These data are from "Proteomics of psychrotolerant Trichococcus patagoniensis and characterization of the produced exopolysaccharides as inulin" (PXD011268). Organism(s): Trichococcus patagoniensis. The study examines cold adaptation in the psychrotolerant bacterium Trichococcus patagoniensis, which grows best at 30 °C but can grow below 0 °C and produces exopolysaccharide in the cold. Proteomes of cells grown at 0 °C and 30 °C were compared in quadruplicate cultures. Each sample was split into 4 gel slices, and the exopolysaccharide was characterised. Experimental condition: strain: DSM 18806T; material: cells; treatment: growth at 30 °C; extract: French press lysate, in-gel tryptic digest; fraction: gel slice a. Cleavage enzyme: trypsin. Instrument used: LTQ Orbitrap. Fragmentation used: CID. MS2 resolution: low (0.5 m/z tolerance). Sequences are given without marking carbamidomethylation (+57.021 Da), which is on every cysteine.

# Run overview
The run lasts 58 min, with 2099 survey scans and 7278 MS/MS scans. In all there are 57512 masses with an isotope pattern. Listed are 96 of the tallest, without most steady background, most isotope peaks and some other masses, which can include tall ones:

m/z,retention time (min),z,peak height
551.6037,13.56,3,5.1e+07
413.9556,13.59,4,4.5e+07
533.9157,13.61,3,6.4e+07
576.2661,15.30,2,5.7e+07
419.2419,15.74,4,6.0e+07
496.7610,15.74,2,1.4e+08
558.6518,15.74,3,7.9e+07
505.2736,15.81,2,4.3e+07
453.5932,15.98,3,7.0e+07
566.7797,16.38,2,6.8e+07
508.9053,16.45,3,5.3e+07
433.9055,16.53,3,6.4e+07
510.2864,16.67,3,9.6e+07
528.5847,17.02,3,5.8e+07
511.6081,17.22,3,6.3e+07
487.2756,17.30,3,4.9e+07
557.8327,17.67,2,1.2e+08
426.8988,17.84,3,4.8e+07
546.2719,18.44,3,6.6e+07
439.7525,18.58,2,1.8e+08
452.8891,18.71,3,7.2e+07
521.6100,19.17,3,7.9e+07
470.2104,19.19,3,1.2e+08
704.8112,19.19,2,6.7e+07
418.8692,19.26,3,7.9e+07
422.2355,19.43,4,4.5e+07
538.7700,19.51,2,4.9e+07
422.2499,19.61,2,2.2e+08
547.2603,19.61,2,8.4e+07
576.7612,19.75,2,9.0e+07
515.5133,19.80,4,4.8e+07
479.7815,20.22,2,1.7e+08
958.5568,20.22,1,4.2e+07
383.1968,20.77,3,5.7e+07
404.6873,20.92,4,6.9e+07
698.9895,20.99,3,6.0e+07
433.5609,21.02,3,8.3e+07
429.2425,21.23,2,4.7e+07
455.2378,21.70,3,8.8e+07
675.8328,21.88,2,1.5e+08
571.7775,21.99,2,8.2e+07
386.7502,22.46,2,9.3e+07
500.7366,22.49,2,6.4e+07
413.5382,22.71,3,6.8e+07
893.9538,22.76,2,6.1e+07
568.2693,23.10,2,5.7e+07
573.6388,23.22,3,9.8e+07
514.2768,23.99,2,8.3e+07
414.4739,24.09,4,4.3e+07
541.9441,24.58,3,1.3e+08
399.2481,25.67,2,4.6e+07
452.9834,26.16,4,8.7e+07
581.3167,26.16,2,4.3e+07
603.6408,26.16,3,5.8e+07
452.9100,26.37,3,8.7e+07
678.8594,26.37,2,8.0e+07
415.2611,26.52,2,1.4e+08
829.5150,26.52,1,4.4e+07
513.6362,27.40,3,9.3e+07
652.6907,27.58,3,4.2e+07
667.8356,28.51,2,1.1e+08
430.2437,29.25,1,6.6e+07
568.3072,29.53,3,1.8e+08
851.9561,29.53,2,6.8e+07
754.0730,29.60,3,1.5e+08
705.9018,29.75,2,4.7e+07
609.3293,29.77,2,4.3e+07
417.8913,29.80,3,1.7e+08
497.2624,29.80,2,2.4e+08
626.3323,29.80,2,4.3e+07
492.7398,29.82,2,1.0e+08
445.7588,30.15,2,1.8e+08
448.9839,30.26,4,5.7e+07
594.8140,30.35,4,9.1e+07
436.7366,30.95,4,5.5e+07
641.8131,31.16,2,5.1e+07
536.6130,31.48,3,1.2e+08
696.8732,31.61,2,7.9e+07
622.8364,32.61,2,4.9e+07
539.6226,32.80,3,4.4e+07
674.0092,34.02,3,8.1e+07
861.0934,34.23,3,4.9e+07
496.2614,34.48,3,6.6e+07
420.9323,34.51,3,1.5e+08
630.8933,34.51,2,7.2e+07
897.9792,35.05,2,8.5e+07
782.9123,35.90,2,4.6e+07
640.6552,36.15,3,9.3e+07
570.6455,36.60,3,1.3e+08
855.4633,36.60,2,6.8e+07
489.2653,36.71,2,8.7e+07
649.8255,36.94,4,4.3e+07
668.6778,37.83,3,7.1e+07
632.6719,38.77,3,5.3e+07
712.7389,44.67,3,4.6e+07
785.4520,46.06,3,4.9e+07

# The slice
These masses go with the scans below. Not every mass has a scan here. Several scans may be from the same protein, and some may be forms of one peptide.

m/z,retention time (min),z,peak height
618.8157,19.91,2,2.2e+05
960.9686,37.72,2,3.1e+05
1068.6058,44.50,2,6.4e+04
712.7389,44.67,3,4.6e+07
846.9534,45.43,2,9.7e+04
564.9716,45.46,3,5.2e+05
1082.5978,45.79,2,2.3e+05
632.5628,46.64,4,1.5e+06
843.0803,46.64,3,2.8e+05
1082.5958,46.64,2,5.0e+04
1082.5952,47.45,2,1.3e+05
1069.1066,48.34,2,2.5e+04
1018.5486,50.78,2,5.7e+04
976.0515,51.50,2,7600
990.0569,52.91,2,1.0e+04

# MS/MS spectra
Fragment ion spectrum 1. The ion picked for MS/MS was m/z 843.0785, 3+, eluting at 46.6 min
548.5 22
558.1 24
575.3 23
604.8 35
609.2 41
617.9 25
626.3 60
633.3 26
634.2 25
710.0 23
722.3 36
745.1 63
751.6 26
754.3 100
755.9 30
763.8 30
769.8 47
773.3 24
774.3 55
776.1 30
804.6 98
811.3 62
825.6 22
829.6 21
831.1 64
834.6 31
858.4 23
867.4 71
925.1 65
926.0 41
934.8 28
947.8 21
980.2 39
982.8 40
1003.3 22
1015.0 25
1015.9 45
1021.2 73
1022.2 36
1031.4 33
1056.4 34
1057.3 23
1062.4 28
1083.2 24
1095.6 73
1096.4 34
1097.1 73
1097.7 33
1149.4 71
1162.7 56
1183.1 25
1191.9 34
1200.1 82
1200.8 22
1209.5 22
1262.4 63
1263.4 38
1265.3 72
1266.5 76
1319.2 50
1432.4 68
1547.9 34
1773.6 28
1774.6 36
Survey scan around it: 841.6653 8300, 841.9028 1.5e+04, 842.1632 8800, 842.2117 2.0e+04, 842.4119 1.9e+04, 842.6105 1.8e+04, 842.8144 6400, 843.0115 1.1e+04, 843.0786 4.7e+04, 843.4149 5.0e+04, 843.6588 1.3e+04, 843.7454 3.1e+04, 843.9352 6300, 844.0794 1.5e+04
Explained peaks:
* 548.5 = y9++
* 575.3 = b10++
* 604.8 = y10++
* 626.3 = y5
* 633.3 = y11++
* 754.3 = y6
* 769.8 = y20+++
* 774.3 = b14++
* 811.3 = y14++
* 831.1 = b15++
* 867.4 = y7
* 925.1 = y16++
* 980.2 = y8
* 982.8 = y17++
* 1003.3 = b9-H2O
* 1015.9 = b18++
* 1021.2 = b9
* 1022.2 = b9 M+1
* 1095.6 = y9
* 1096.4 = y9 M+1
* 1097.1 = y19++ or b19++
* 1149.4 = b10
* 1162.7 = b20++
* 1262.4 = b11
* 1263.4 = b11 M+1
* 1432.4 = b13
* 1773.6 = b16
* 1774.6 = b16 M+1
Peptide: YGNNDDRADQIGIDLLKQYMGK
Assignment confidence: secure

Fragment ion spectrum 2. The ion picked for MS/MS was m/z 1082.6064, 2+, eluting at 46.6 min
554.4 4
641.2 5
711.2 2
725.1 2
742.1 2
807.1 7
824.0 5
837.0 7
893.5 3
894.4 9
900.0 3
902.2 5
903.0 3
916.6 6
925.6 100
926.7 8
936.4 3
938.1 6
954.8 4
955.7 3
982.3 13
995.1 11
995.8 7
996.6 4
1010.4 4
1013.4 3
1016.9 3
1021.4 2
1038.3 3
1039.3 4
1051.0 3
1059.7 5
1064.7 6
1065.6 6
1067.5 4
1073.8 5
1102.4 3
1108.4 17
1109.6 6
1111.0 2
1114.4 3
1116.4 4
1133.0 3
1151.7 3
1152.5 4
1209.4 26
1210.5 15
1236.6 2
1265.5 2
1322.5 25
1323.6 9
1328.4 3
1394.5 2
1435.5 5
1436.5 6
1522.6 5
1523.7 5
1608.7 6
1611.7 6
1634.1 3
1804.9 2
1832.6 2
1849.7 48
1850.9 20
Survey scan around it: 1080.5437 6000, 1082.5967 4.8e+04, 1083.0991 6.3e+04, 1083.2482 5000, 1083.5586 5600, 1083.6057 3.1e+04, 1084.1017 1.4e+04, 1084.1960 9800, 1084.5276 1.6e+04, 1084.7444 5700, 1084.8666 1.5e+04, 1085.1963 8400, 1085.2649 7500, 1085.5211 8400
Explained peaks:
* 711.2 = b7-H2O
* 807.1 = y7
* 824.0 = b8-H2O
* 894.4 = y8
* 925.6 = y17++
* 938.1 = b9-NH3
* 982.3 = y18++
* 995.1 = y9
* 1038.3 = b10-H2O
* 1039.3 = b10-NH3
* 1108.4 = y10
* 1109.6 = y10 M+1
* 1152.5 = b11-NH3
* 1209.4 = y11
* 1210.5 = y11 M+1
* 1322.5 = y12
* 1323.6 = y12 M+1
* 1435.5 = y13
* 1522.6 = y14
* 1523.7 = y14 M+1
* 1832.6 = b17
* 1849.7 = y17
* 1850.9 = y17 M+1
Peptide: NSIPTT[Formyl]SILTITSNVVYGKK
Assignment confidence: uncertain
Runners-up: NSIPT[Formyl]TSILTITSNVVYGKK, outside chance; NSIPTTS[Formyl]ILTITSNVVYGKK, outside chance
Too few site-determining ions to place the modification firmly.

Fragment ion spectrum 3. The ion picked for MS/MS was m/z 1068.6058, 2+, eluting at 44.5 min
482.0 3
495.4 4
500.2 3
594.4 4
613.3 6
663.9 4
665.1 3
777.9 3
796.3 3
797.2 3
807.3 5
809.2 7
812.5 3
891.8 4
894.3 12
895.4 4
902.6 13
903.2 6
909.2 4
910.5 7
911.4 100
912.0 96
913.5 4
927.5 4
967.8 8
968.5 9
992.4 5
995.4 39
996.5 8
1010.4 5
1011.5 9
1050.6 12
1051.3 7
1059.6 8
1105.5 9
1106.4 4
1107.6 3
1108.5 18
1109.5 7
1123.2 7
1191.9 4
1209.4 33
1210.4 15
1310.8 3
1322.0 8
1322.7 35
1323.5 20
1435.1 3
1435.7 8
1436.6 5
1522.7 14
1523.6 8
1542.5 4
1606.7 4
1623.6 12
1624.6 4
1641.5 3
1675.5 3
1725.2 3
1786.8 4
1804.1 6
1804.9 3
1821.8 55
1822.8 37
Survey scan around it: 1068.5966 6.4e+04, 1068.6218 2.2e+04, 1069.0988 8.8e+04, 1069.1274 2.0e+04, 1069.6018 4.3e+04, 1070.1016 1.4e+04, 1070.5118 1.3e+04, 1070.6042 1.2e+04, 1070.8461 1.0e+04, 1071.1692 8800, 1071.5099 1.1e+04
Explained peaks:
* 796.3 = b8-H2O
* 797.2 = b8-NH3
* 807.3 = y7
* 812.5 = y15++
* 894.3 = y8
* 895.4 = y8 M+1
* 902.6 = y17-H2O++
* 910.5 = b9-NH3
* 911.4 = y17++
* 927.5 = b9
* 968.5 = y18++
* 995.4 = y9
* 996.5 = y9 M+1
* 1010.4 = b10-H2O
* 1011.5 = y19++ or b10-NH3
* 1059.6 = prec-H2O++
* 1108.5 = y10
* 1109.5 = y10 M+1
* 1209.4 = y11
* 1210.4 = y11 M+1
* 1322.7 = y12
* 1323.5 = y12 M+1
* 1435.7 = y13
* 1436.6 = y13 M+1
* 1522.7 = y14
* 1523.6 = y14 M+1
* 1606.7 = y15-NH3
* 1623.6 = y15
* 1624.6 = y15 M+1
* 1786.8 = b17-H2O
* 1821.8 = y17
* 1822.8 = y17 M+1
Peptide: NSIPTTSILTITSNVVYGKK
Assignment confidence: secure

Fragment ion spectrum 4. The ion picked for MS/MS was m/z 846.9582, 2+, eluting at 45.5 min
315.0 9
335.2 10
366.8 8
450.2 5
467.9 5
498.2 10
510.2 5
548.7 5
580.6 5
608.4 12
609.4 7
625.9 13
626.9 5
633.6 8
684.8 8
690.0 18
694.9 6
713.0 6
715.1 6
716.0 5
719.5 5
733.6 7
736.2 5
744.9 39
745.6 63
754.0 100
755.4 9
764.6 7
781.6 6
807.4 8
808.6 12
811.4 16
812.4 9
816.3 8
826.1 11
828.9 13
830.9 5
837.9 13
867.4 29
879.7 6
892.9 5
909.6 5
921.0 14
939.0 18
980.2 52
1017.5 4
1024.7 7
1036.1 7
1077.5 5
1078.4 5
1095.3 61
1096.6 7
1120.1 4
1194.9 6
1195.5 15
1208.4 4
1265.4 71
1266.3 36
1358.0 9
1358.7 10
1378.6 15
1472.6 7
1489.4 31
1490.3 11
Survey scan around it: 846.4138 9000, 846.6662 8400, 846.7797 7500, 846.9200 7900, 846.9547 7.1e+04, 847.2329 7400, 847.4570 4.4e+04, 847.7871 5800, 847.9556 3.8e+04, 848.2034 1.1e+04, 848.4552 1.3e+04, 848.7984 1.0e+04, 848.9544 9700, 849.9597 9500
Relative to scan 1, the neutral mass is about 834.31 Da lighter. Shared peaks include scan 1's y5, y7, y8, y9 and y14++. Shifted by that mass, divided by the ion's charge: that scan's b10 to 315.0 (b3 here), b16 to 939.0 (b9 here), b20++ to 745.6 (b13++ here).
Explained peaks:
* 315.0 = b3
* 335.2 = y3
* 467.9 = b5-NH3
* 498.2 = y4
* 625.9 = y5
* 626.9 = y5 M+1
* 690.0 = y12++
* 713.0 = b7
* 745.6 = b13++
* 754.0 = y6 or y13++
* 811.4 = y14++
* 826.1 = b8
* 837.9 = prec-H2O++
* 867.4 = y7
* 939.0 = b9
* 980.2 = y8
* 1077.5 = y9-H2O
* 1095.3 = y9
* 1195.5 = b11
* 1208.4 = y10
* 1265.4 = y11
* 1266.3 = y11 M+1
* 1358.7 = b12
* 1378.6 = y12
* 1472.6 = b13-NH3
* 1489.4 = b13
* 1490.3 = b13 M+1
Peptide: ADQIGIDLLKQYMGK
Assignment confidence: secure

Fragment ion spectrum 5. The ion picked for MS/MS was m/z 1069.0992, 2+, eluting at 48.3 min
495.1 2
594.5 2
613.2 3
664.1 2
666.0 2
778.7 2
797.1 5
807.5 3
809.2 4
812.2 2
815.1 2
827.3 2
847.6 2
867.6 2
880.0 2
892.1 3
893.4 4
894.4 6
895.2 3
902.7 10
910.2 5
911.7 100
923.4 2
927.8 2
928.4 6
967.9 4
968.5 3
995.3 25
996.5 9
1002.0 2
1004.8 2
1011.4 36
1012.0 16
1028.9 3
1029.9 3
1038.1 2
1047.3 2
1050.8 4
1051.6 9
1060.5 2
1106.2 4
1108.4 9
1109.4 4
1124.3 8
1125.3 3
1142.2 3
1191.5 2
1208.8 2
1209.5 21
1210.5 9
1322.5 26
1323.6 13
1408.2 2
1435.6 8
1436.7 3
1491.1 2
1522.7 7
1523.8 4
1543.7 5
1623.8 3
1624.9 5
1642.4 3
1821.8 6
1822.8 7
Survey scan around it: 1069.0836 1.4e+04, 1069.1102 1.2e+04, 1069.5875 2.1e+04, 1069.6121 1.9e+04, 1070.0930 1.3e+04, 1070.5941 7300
Relative to scan 3, this peptide measures about 0.99 Da heavier. The peaks in common include that scan's y10, y11, y12, y13, y14, y15, y17 and y17++.
Explained peaks:
* 495.1 = y4
* 797.1 = b8-H2O
* 807.5 = y7
* 815.1 = b8
* 894.4 = y8
* 895.2 = y8 M+1
* 902.7 = y17-H2O++ or y17-NH3++
* 910.2 = b9-H2O
* 911.7 = y17++
* 928.4 = b9
* 967.9 = y18++
* 995.3 = y9
* 996.5 = y9 M+1
* 1012.0 = y19++
* 1108.4 = y10
* 1109.4 = y10 M+1
* 1124.3 = b11-H2O
* 1191.5 = y11-H2O
* 1209.5 = y11
* 1210.5 = y11 M+1
* 1322.5 = y12
* 1323.6 = y12 M+1
* 1435.6 = y13
* 1436.7 = y13 M+1
* 1522.7 = y14
* 1523.8 = y14 M+1
* 1543.7 = b15
* 1623.8 = y15
* 1821.8 = y17
* 1822.8 = y17 M+1
Peptide: N[Deamidated]SIPTTSILTITSNVVYGKK
Assignment confidence: probable

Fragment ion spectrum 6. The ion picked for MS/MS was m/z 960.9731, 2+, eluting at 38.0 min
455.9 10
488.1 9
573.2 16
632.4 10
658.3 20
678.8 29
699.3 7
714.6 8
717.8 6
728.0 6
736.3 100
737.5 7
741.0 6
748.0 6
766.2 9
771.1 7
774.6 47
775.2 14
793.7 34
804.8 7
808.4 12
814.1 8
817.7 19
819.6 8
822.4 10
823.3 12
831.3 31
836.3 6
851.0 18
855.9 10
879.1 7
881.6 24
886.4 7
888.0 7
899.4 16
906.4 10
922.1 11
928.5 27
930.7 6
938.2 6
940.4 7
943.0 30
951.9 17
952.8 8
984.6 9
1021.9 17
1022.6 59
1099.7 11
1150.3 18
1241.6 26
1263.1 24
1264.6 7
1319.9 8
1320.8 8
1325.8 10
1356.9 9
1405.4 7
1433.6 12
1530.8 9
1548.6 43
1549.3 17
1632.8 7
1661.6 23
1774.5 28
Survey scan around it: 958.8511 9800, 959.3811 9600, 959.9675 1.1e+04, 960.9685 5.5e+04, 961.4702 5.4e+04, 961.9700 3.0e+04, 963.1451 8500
Explained peaks:
* 488.1 = y4
* 632.4 = b11++
* 658.3 = y6
* 678.8 = y12++
* 736.3 = y13++
* 774.6 = b14++
* 793.7 = y14++
* 831.3 = b15++
* 836.3 = b7
* 851.0 = y15++
* 888.0 = b16++
* 899.4 = y8
* 951.9 = prec-H2O++
* 1150.3 = b10
* 1241.6 = y11
* 1433.6 = b13
* 1548.6 = b14
* 1661.6 = b15
Peptide: YGNN[Deamidated]DDRADQIGIDLLK
Assignment confidence: favoured
Runners-up: YGN[Deamidated]NDDRADQIGIDLLK, outside chance
Too few site-determining ions to place the modification firmly.

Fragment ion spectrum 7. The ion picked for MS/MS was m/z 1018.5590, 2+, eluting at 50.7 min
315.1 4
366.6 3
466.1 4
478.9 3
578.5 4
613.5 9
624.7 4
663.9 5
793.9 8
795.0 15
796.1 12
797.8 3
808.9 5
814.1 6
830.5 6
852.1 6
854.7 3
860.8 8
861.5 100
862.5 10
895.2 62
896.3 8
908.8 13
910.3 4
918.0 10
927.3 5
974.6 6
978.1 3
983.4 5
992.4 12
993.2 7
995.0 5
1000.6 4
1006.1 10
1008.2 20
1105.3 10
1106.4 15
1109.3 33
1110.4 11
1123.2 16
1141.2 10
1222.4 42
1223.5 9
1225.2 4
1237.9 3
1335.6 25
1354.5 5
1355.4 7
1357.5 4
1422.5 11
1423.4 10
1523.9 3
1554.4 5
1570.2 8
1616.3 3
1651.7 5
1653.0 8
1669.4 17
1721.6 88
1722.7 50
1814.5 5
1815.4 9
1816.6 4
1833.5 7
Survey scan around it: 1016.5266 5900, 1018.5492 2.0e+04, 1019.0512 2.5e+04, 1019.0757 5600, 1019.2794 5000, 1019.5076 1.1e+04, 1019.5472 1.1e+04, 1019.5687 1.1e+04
Against scan 3, this peptide measures about 100.09 Da lighter. The peaks in common include scan 3's b9. Moved by the same mass: scan 3's y9 to 895.2 (y8 here), y10 to 1008.2 (y9 here), y11 to 1109.3 (y10 here), y12 to 1222.4 (y11 here), y13 to 1335.6 (y12 here).
Explained peaks:
* 466.1 = y4
* 814.1 = b8
* 861.5 = y16++
* 895.2 = y8
* 896.3 = y8 M+1
* 908.8 = y17-H2O++
* 910.3 = b9-NH3
* 918.0 = y17++
* 927.3 = b9
* 1008.2 = y9
* 1109.3 = y10
* 1110.4 = y10 M+1
* 1141.2 = b11
* 1222.4 = y11
* 1223.5 = y11 M+1
* 1225.2 = b12-NH3
* 1335.6 = y12
* 1357.5 = b13
* 1422.5 = y13
* 1423.4 = y13 M+1
* 1651.7 = b16-H2O
* 1721.6 = y16
* 1722.7 = y16 M+1
Peptide: NSIPTTSILTITS[Formyl]NVVYGK
Assignment confidence: favoured
Runners-up: NSIPTTSILTIT[Formyl]SNVVYGK, outside chance
Too few site-determining ions to place the modification firmly.

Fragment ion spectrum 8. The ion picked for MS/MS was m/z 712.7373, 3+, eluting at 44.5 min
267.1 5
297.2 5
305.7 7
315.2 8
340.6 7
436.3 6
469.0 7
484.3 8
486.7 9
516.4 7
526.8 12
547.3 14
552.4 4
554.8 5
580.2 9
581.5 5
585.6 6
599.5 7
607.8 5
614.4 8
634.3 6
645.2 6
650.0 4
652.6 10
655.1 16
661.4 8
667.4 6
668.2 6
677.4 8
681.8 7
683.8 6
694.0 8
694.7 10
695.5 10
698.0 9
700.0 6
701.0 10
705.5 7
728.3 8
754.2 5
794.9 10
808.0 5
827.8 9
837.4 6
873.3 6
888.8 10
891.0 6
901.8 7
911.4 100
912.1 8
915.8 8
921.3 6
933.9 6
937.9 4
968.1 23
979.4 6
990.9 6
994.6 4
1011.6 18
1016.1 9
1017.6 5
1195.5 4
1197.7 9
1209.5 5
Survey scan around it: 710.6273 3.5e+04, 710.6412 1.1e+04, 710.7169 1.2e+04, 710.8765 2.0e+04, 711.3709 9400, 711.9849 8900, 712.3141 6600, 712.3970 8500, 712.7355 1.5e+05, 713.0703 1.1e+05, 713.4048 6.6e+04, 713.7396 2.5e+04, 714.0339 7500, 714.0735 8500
Compared with scan 5, the neutral mass is about 0.99 Da lighter. Recurring here: scan 5's y17++, y18++ and y19++.
Explained peaks:
* 297.2 = b3-H2O
* 315.2 = b3
* 554.8 = y10++
* 614.4 = b6
* 911.4 = y17++
* 968.1 = y18++
* 1011.6 = y19++
Peptide: NSIPTTSILTITSNVVYGKK
Assignment confidence: probable

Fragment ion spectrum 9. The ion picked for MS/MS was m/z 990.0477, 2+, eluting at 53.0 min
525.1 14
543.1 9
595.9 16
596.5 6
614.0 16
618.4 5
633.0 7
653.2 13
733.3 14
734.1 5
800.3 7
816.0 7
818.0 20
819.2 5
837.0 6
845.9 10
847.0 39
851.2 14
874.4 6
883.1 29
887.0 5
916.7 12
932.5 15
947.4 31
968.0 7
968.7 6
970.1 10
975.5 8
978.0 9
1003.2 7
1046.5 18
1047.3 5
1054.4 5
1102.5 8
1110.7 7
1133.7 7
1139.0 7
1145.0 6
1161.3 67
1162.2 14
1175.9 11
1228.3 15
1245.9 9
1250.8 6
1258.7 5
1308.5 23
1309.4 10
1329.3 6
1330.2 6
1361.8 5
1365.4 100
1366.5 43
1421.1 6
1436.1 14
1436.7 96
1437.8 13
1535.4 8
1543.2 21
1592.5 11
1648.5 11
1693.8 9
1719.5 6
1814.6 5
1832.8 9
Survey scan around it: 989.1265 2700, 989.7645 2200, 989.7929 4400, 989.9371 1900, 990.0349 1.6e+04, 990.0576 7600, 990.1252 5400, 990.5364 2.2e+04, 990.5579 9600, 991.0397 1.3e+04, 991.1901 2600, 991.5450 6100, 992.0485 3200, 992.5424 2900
Explained peaks:
* 525.1 = b6-H2O
* 543.1 = b6
* 614.0 = b7
* 618.4 = y6
* 653.2 = b8-H2O
* 733.3 = y7
* 734.1 = y7 M+1
* 800.3 = b9-H2O
* 818.0 = b9
* 883.1 = y18++
* 947.4 = y9
* 1046.5 = y10
* 1047.3 = y10 M+1
* 1161.3 = y11
* 1162.2 = y11 M+1
* 1308.5 = y12
* 1309.4 = y12 M+1
* 1365.4 = y13
* 1366.5 = y13 M+1
* 1436.7 = y14
* 1437.8 = y14 M+1
* 1592.5 = y16
* 1648.5 = b17
* 1693.8 = y17
* 1814.6 = b19-H2O
* 1832.8 = b19
Peptide: TLATGVAGFS[Formyl]VTIDSLSAIK
Assignment confidence: probable

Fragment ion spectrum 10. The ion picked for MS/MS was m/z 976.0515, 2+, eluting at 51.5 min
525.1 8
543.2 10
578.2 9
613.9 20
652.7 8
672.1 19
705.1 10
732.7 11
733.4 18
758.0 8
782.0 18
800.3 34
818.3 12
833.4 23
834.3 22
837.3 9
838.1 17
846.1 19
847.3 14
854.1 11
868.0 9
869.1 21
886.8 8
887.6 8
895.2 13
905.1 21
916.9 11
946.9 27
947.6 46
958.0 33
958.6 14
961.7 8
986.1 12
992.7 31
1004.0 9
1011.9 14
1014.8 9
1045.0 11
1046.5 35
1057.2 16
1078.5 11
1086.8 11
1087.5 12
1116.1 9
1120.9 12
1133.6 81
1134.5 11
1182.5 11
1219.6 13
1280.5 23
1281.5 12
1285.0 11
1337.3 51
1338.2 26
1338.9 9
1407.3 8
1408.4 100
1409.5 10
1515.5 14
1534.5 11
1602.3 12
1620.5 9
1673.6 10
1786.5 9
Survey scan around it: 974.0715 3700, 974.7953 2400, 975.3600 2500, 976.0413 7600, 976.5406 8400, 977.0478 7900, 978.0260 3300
Compared with scan 9, this peptide measures about 27.99 Da lighter. Recurring here: that scan's b6, b7, b9, y7, y9 and y10. Shifted by that mass: scan 9's b17 to 1620.5, y11 to 1133.6, y12 to 1280.5, y13 to 1337.3, y14 to 1408.4.
Explained peaks:
* 525.1 = b6-H2O
* 543.2 = b6
* 613.9 = b7
* 733.4 = y7
* 800.3 = b9-H2O
* 818.3 = b9
* 833.4 = y17++
* 846.1 = y8
* 905.1 = b10
* 947.6 = y9
* 1046.5 = y10
* 1087.5 = b12-H2O
* 1133.6 = y11
* 1134.5 = y11 M+1
* 1280.5 = y12
* 1281.5 = y12 M+1
* 1337.3 = y13
* 1338.2 = y13 M+1
* 1408.4 = y14
* 1409.5 = y14 M+1
* 1515.5 = b16-H2O
* 1620.5 = b17
* 1673.6 = b18-H2O
Peptide: TLATGVAGFSVTIDSLSAIK
Assignment confidence: probable

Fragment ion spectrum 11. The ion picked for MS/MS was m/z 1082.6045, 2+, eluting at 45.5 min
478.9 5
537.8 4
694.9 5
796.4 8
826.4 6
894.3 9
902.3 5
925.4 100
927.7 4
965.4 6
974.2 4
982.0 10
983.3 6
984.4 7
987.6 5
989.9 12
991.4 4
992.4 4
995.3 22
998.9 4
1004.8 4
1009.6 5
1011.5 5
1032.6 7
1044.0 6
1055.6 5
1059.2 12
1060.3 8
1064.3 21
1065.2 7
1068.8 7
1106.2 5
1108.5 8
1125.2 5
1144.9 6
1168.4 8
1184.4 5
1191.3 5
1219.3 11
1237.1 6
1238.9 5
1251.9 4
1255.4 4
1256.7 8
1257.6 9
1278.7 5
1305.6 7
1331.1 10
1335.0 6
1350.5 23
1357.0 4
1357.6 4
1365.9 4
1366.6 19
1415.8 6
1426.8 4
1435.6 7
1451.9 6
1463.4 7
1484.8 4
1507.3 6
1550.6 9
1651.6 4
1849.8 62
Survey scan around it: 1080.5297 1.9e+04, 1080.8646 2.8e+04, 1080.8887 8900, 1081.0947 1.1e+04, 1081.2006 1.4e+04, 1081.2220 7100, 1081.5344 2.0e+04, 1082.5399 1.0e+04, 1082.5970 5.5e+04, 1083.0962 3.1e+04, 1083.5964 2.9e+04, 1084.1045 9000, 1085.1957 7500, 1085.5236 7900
Against scan 3, the neutral mass is about 28.00 Da heavier. The peaks in common include that scan's y8, y9 and y10. Moved by the same mass, divided by the ion's charge: that scan's y12 to 1350.5, y14 to 1550.6, y15++ to 826.4, y17 to 1849.8, y17++ to 925.4.
Explained peaks:
* 796.4 = b8-H2O
* 826.4 = y15++
* 894.3 = y8
* 925.4 = y17++
* 982.0 = y18++
* 995.3 = y9
* 1108.5 = y10
* 1219.3 = y11-H2O
* 1350.5 = y12
* 1357.6 = b13
* 1550.6 = y14
* 1849.8 = y17
Peptide: NSIPTTSILT[Formyl]ITSNVVYGKK
Assignment confidence: favoured

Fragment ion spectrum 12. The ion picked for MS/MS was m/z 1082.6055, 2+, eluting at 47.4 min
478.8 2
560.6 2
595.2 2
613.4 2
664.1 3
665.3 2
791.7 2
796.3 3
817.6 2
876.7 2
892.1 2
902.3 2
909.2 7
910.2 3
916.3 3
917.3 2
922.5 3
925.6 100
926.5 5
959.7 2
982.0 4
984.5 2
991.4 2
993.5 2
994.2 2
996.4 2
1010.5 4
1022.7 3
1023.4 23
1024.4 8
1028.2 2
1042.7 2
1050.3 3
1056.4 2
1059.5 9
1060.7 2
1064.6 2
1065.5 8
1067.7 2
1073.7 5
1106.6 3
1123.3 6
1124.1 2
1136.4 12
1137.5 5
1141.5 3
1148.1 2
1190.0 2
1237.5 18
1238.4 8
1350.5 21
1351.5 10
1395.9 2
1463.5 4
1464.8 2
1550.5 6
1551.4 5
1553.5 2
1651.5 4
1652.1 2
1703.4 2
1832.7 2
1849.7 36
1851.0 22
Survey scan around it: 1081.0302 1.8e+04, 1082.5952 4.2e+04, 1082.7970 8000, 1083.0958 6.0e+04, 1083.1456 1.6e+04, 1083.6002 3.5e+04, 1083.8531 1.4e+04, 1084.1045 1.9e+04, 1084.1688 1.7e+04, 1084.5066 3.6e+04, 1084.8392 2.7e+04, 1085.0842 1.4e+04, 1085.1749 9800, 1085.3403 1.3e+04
Compared with scan 3, the neutral mass is about 28.00 Da heavier. Moved by the same mass: scan 3's y9 to 1023.4, y10 to 1136.4, y11 to 1237.5, y12 to 1350.5, y13 to 1463.5.
Explained peaks:
* 796.3 = b8-H2O
* 876.7 = y16++
* 909.2 = b9-H2O
* 925.6 = y17++
* 982.0 = y18++
* 1010.5 = b10-H2O
* 1023.4 = y9
* 1024.4 = y9 M+1
* 1028.2 = b10
* 1123.3 = b11-H2O
* 1136.4 = y10
* 1137.5 = y10 M+1
* 1141.5 = b11
* 1237.5 = y11
* 1238.4 = y11 M+1
* 1350.5 = y12
* 1351.5 = y12 M+1
* 1463.5 = y13
* 1550.5 = y14
* 1551.4 = y14 M+1
* 1553.5 = b15-NH3
* 1849.7 = y17
Peptide: NSIPTTSILTITS[Formyl]NVVYGKK
Assignment confidence: favoured
Runners-up: NSIPTTSILTIT[Formyl]SNVVYGKK, outside chance
Too few site-determining ions to place the modification firmly.

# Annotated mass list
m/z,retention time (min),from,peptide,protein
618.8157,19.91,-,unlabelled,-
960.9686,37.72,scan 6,YGNN[Deamidated]DDRADQIGIDLLK (site uncertain),Formate acetyltransferase (A0A2T5IKY9)
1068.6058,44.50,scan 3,NSIPTTSILTITSNVVYGKK,Formate acetyltransferase (A0A2T5IKY9)
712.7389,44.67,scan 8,NSIPTTSILTITSNVVYGKK,Formate acetyltransferase (A0A2T5IKY9)
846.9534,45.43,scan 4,ADQIGIDLLKQYMGK,Formate acetyltransferase (A0A2T5IKY9)
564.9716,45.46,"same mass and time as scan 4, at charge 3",ADQIGIDLLKQYMGK,Formate acetyltransferase (A0A2T5IKY9)
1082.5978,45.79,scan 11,NSIPTTSILT[Formyl]ITSNVVYGKK (uncertain),"Formate acetyltransferase (A0A2T5IKY9), if the peptide is right"
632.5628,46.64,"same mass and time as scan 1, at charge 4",YGNNDDRADQIGIDLLKQYMGK,Formate acetyltransferase (A0A2T5IKY9)
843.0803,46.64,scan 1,YGNNDDRADQIGIDLLKQYMGK,Formate acetyltransferase (A0A2T5IKY9)
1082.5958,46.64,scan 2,NSIPTT[Formyl]SILTITSNVVYGKK (site uncertain),Formate acetyltransferase (A0A2T5IKY9)
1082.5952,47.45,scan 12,NSIPTTSILTITS[Formyl]NVVYGKK (uncertain),"Formate acetyltransferase (A0A2T5IKY9), if the peptide is right"
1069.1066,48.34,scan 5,N[Deamidated]SIPTTSILTITSNVVYGKK,Formate acetyltransferase (A0A2T5IKY9)
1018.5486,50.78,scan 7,NSIPTTSILTITS[Formyl]NVVYGK (site uncertain),Formate acetyltransferase (A0A2T5IKY9)
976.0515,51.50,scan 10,TLATGVAGFSVTIDSLSAIK,Formate acetyltransferase (A0A2T5IKY9)
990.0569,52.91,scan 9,TLATGVAGFS[Formyl]VTIDSLSAIK,Formate acetyltransferase (A0A2T5IKY9)

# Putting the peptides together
- Scans 1, 2, 3, 4, 5, 6, 7, 8, 9 and 10: 6 peptides of Formate acetyltransferase (C8U37_10827, A0A2T5IKY9). These scans cover residues 509-528, 554-575 and 584-603 of its 742 residues. Scans 11 and 12 may belong here too.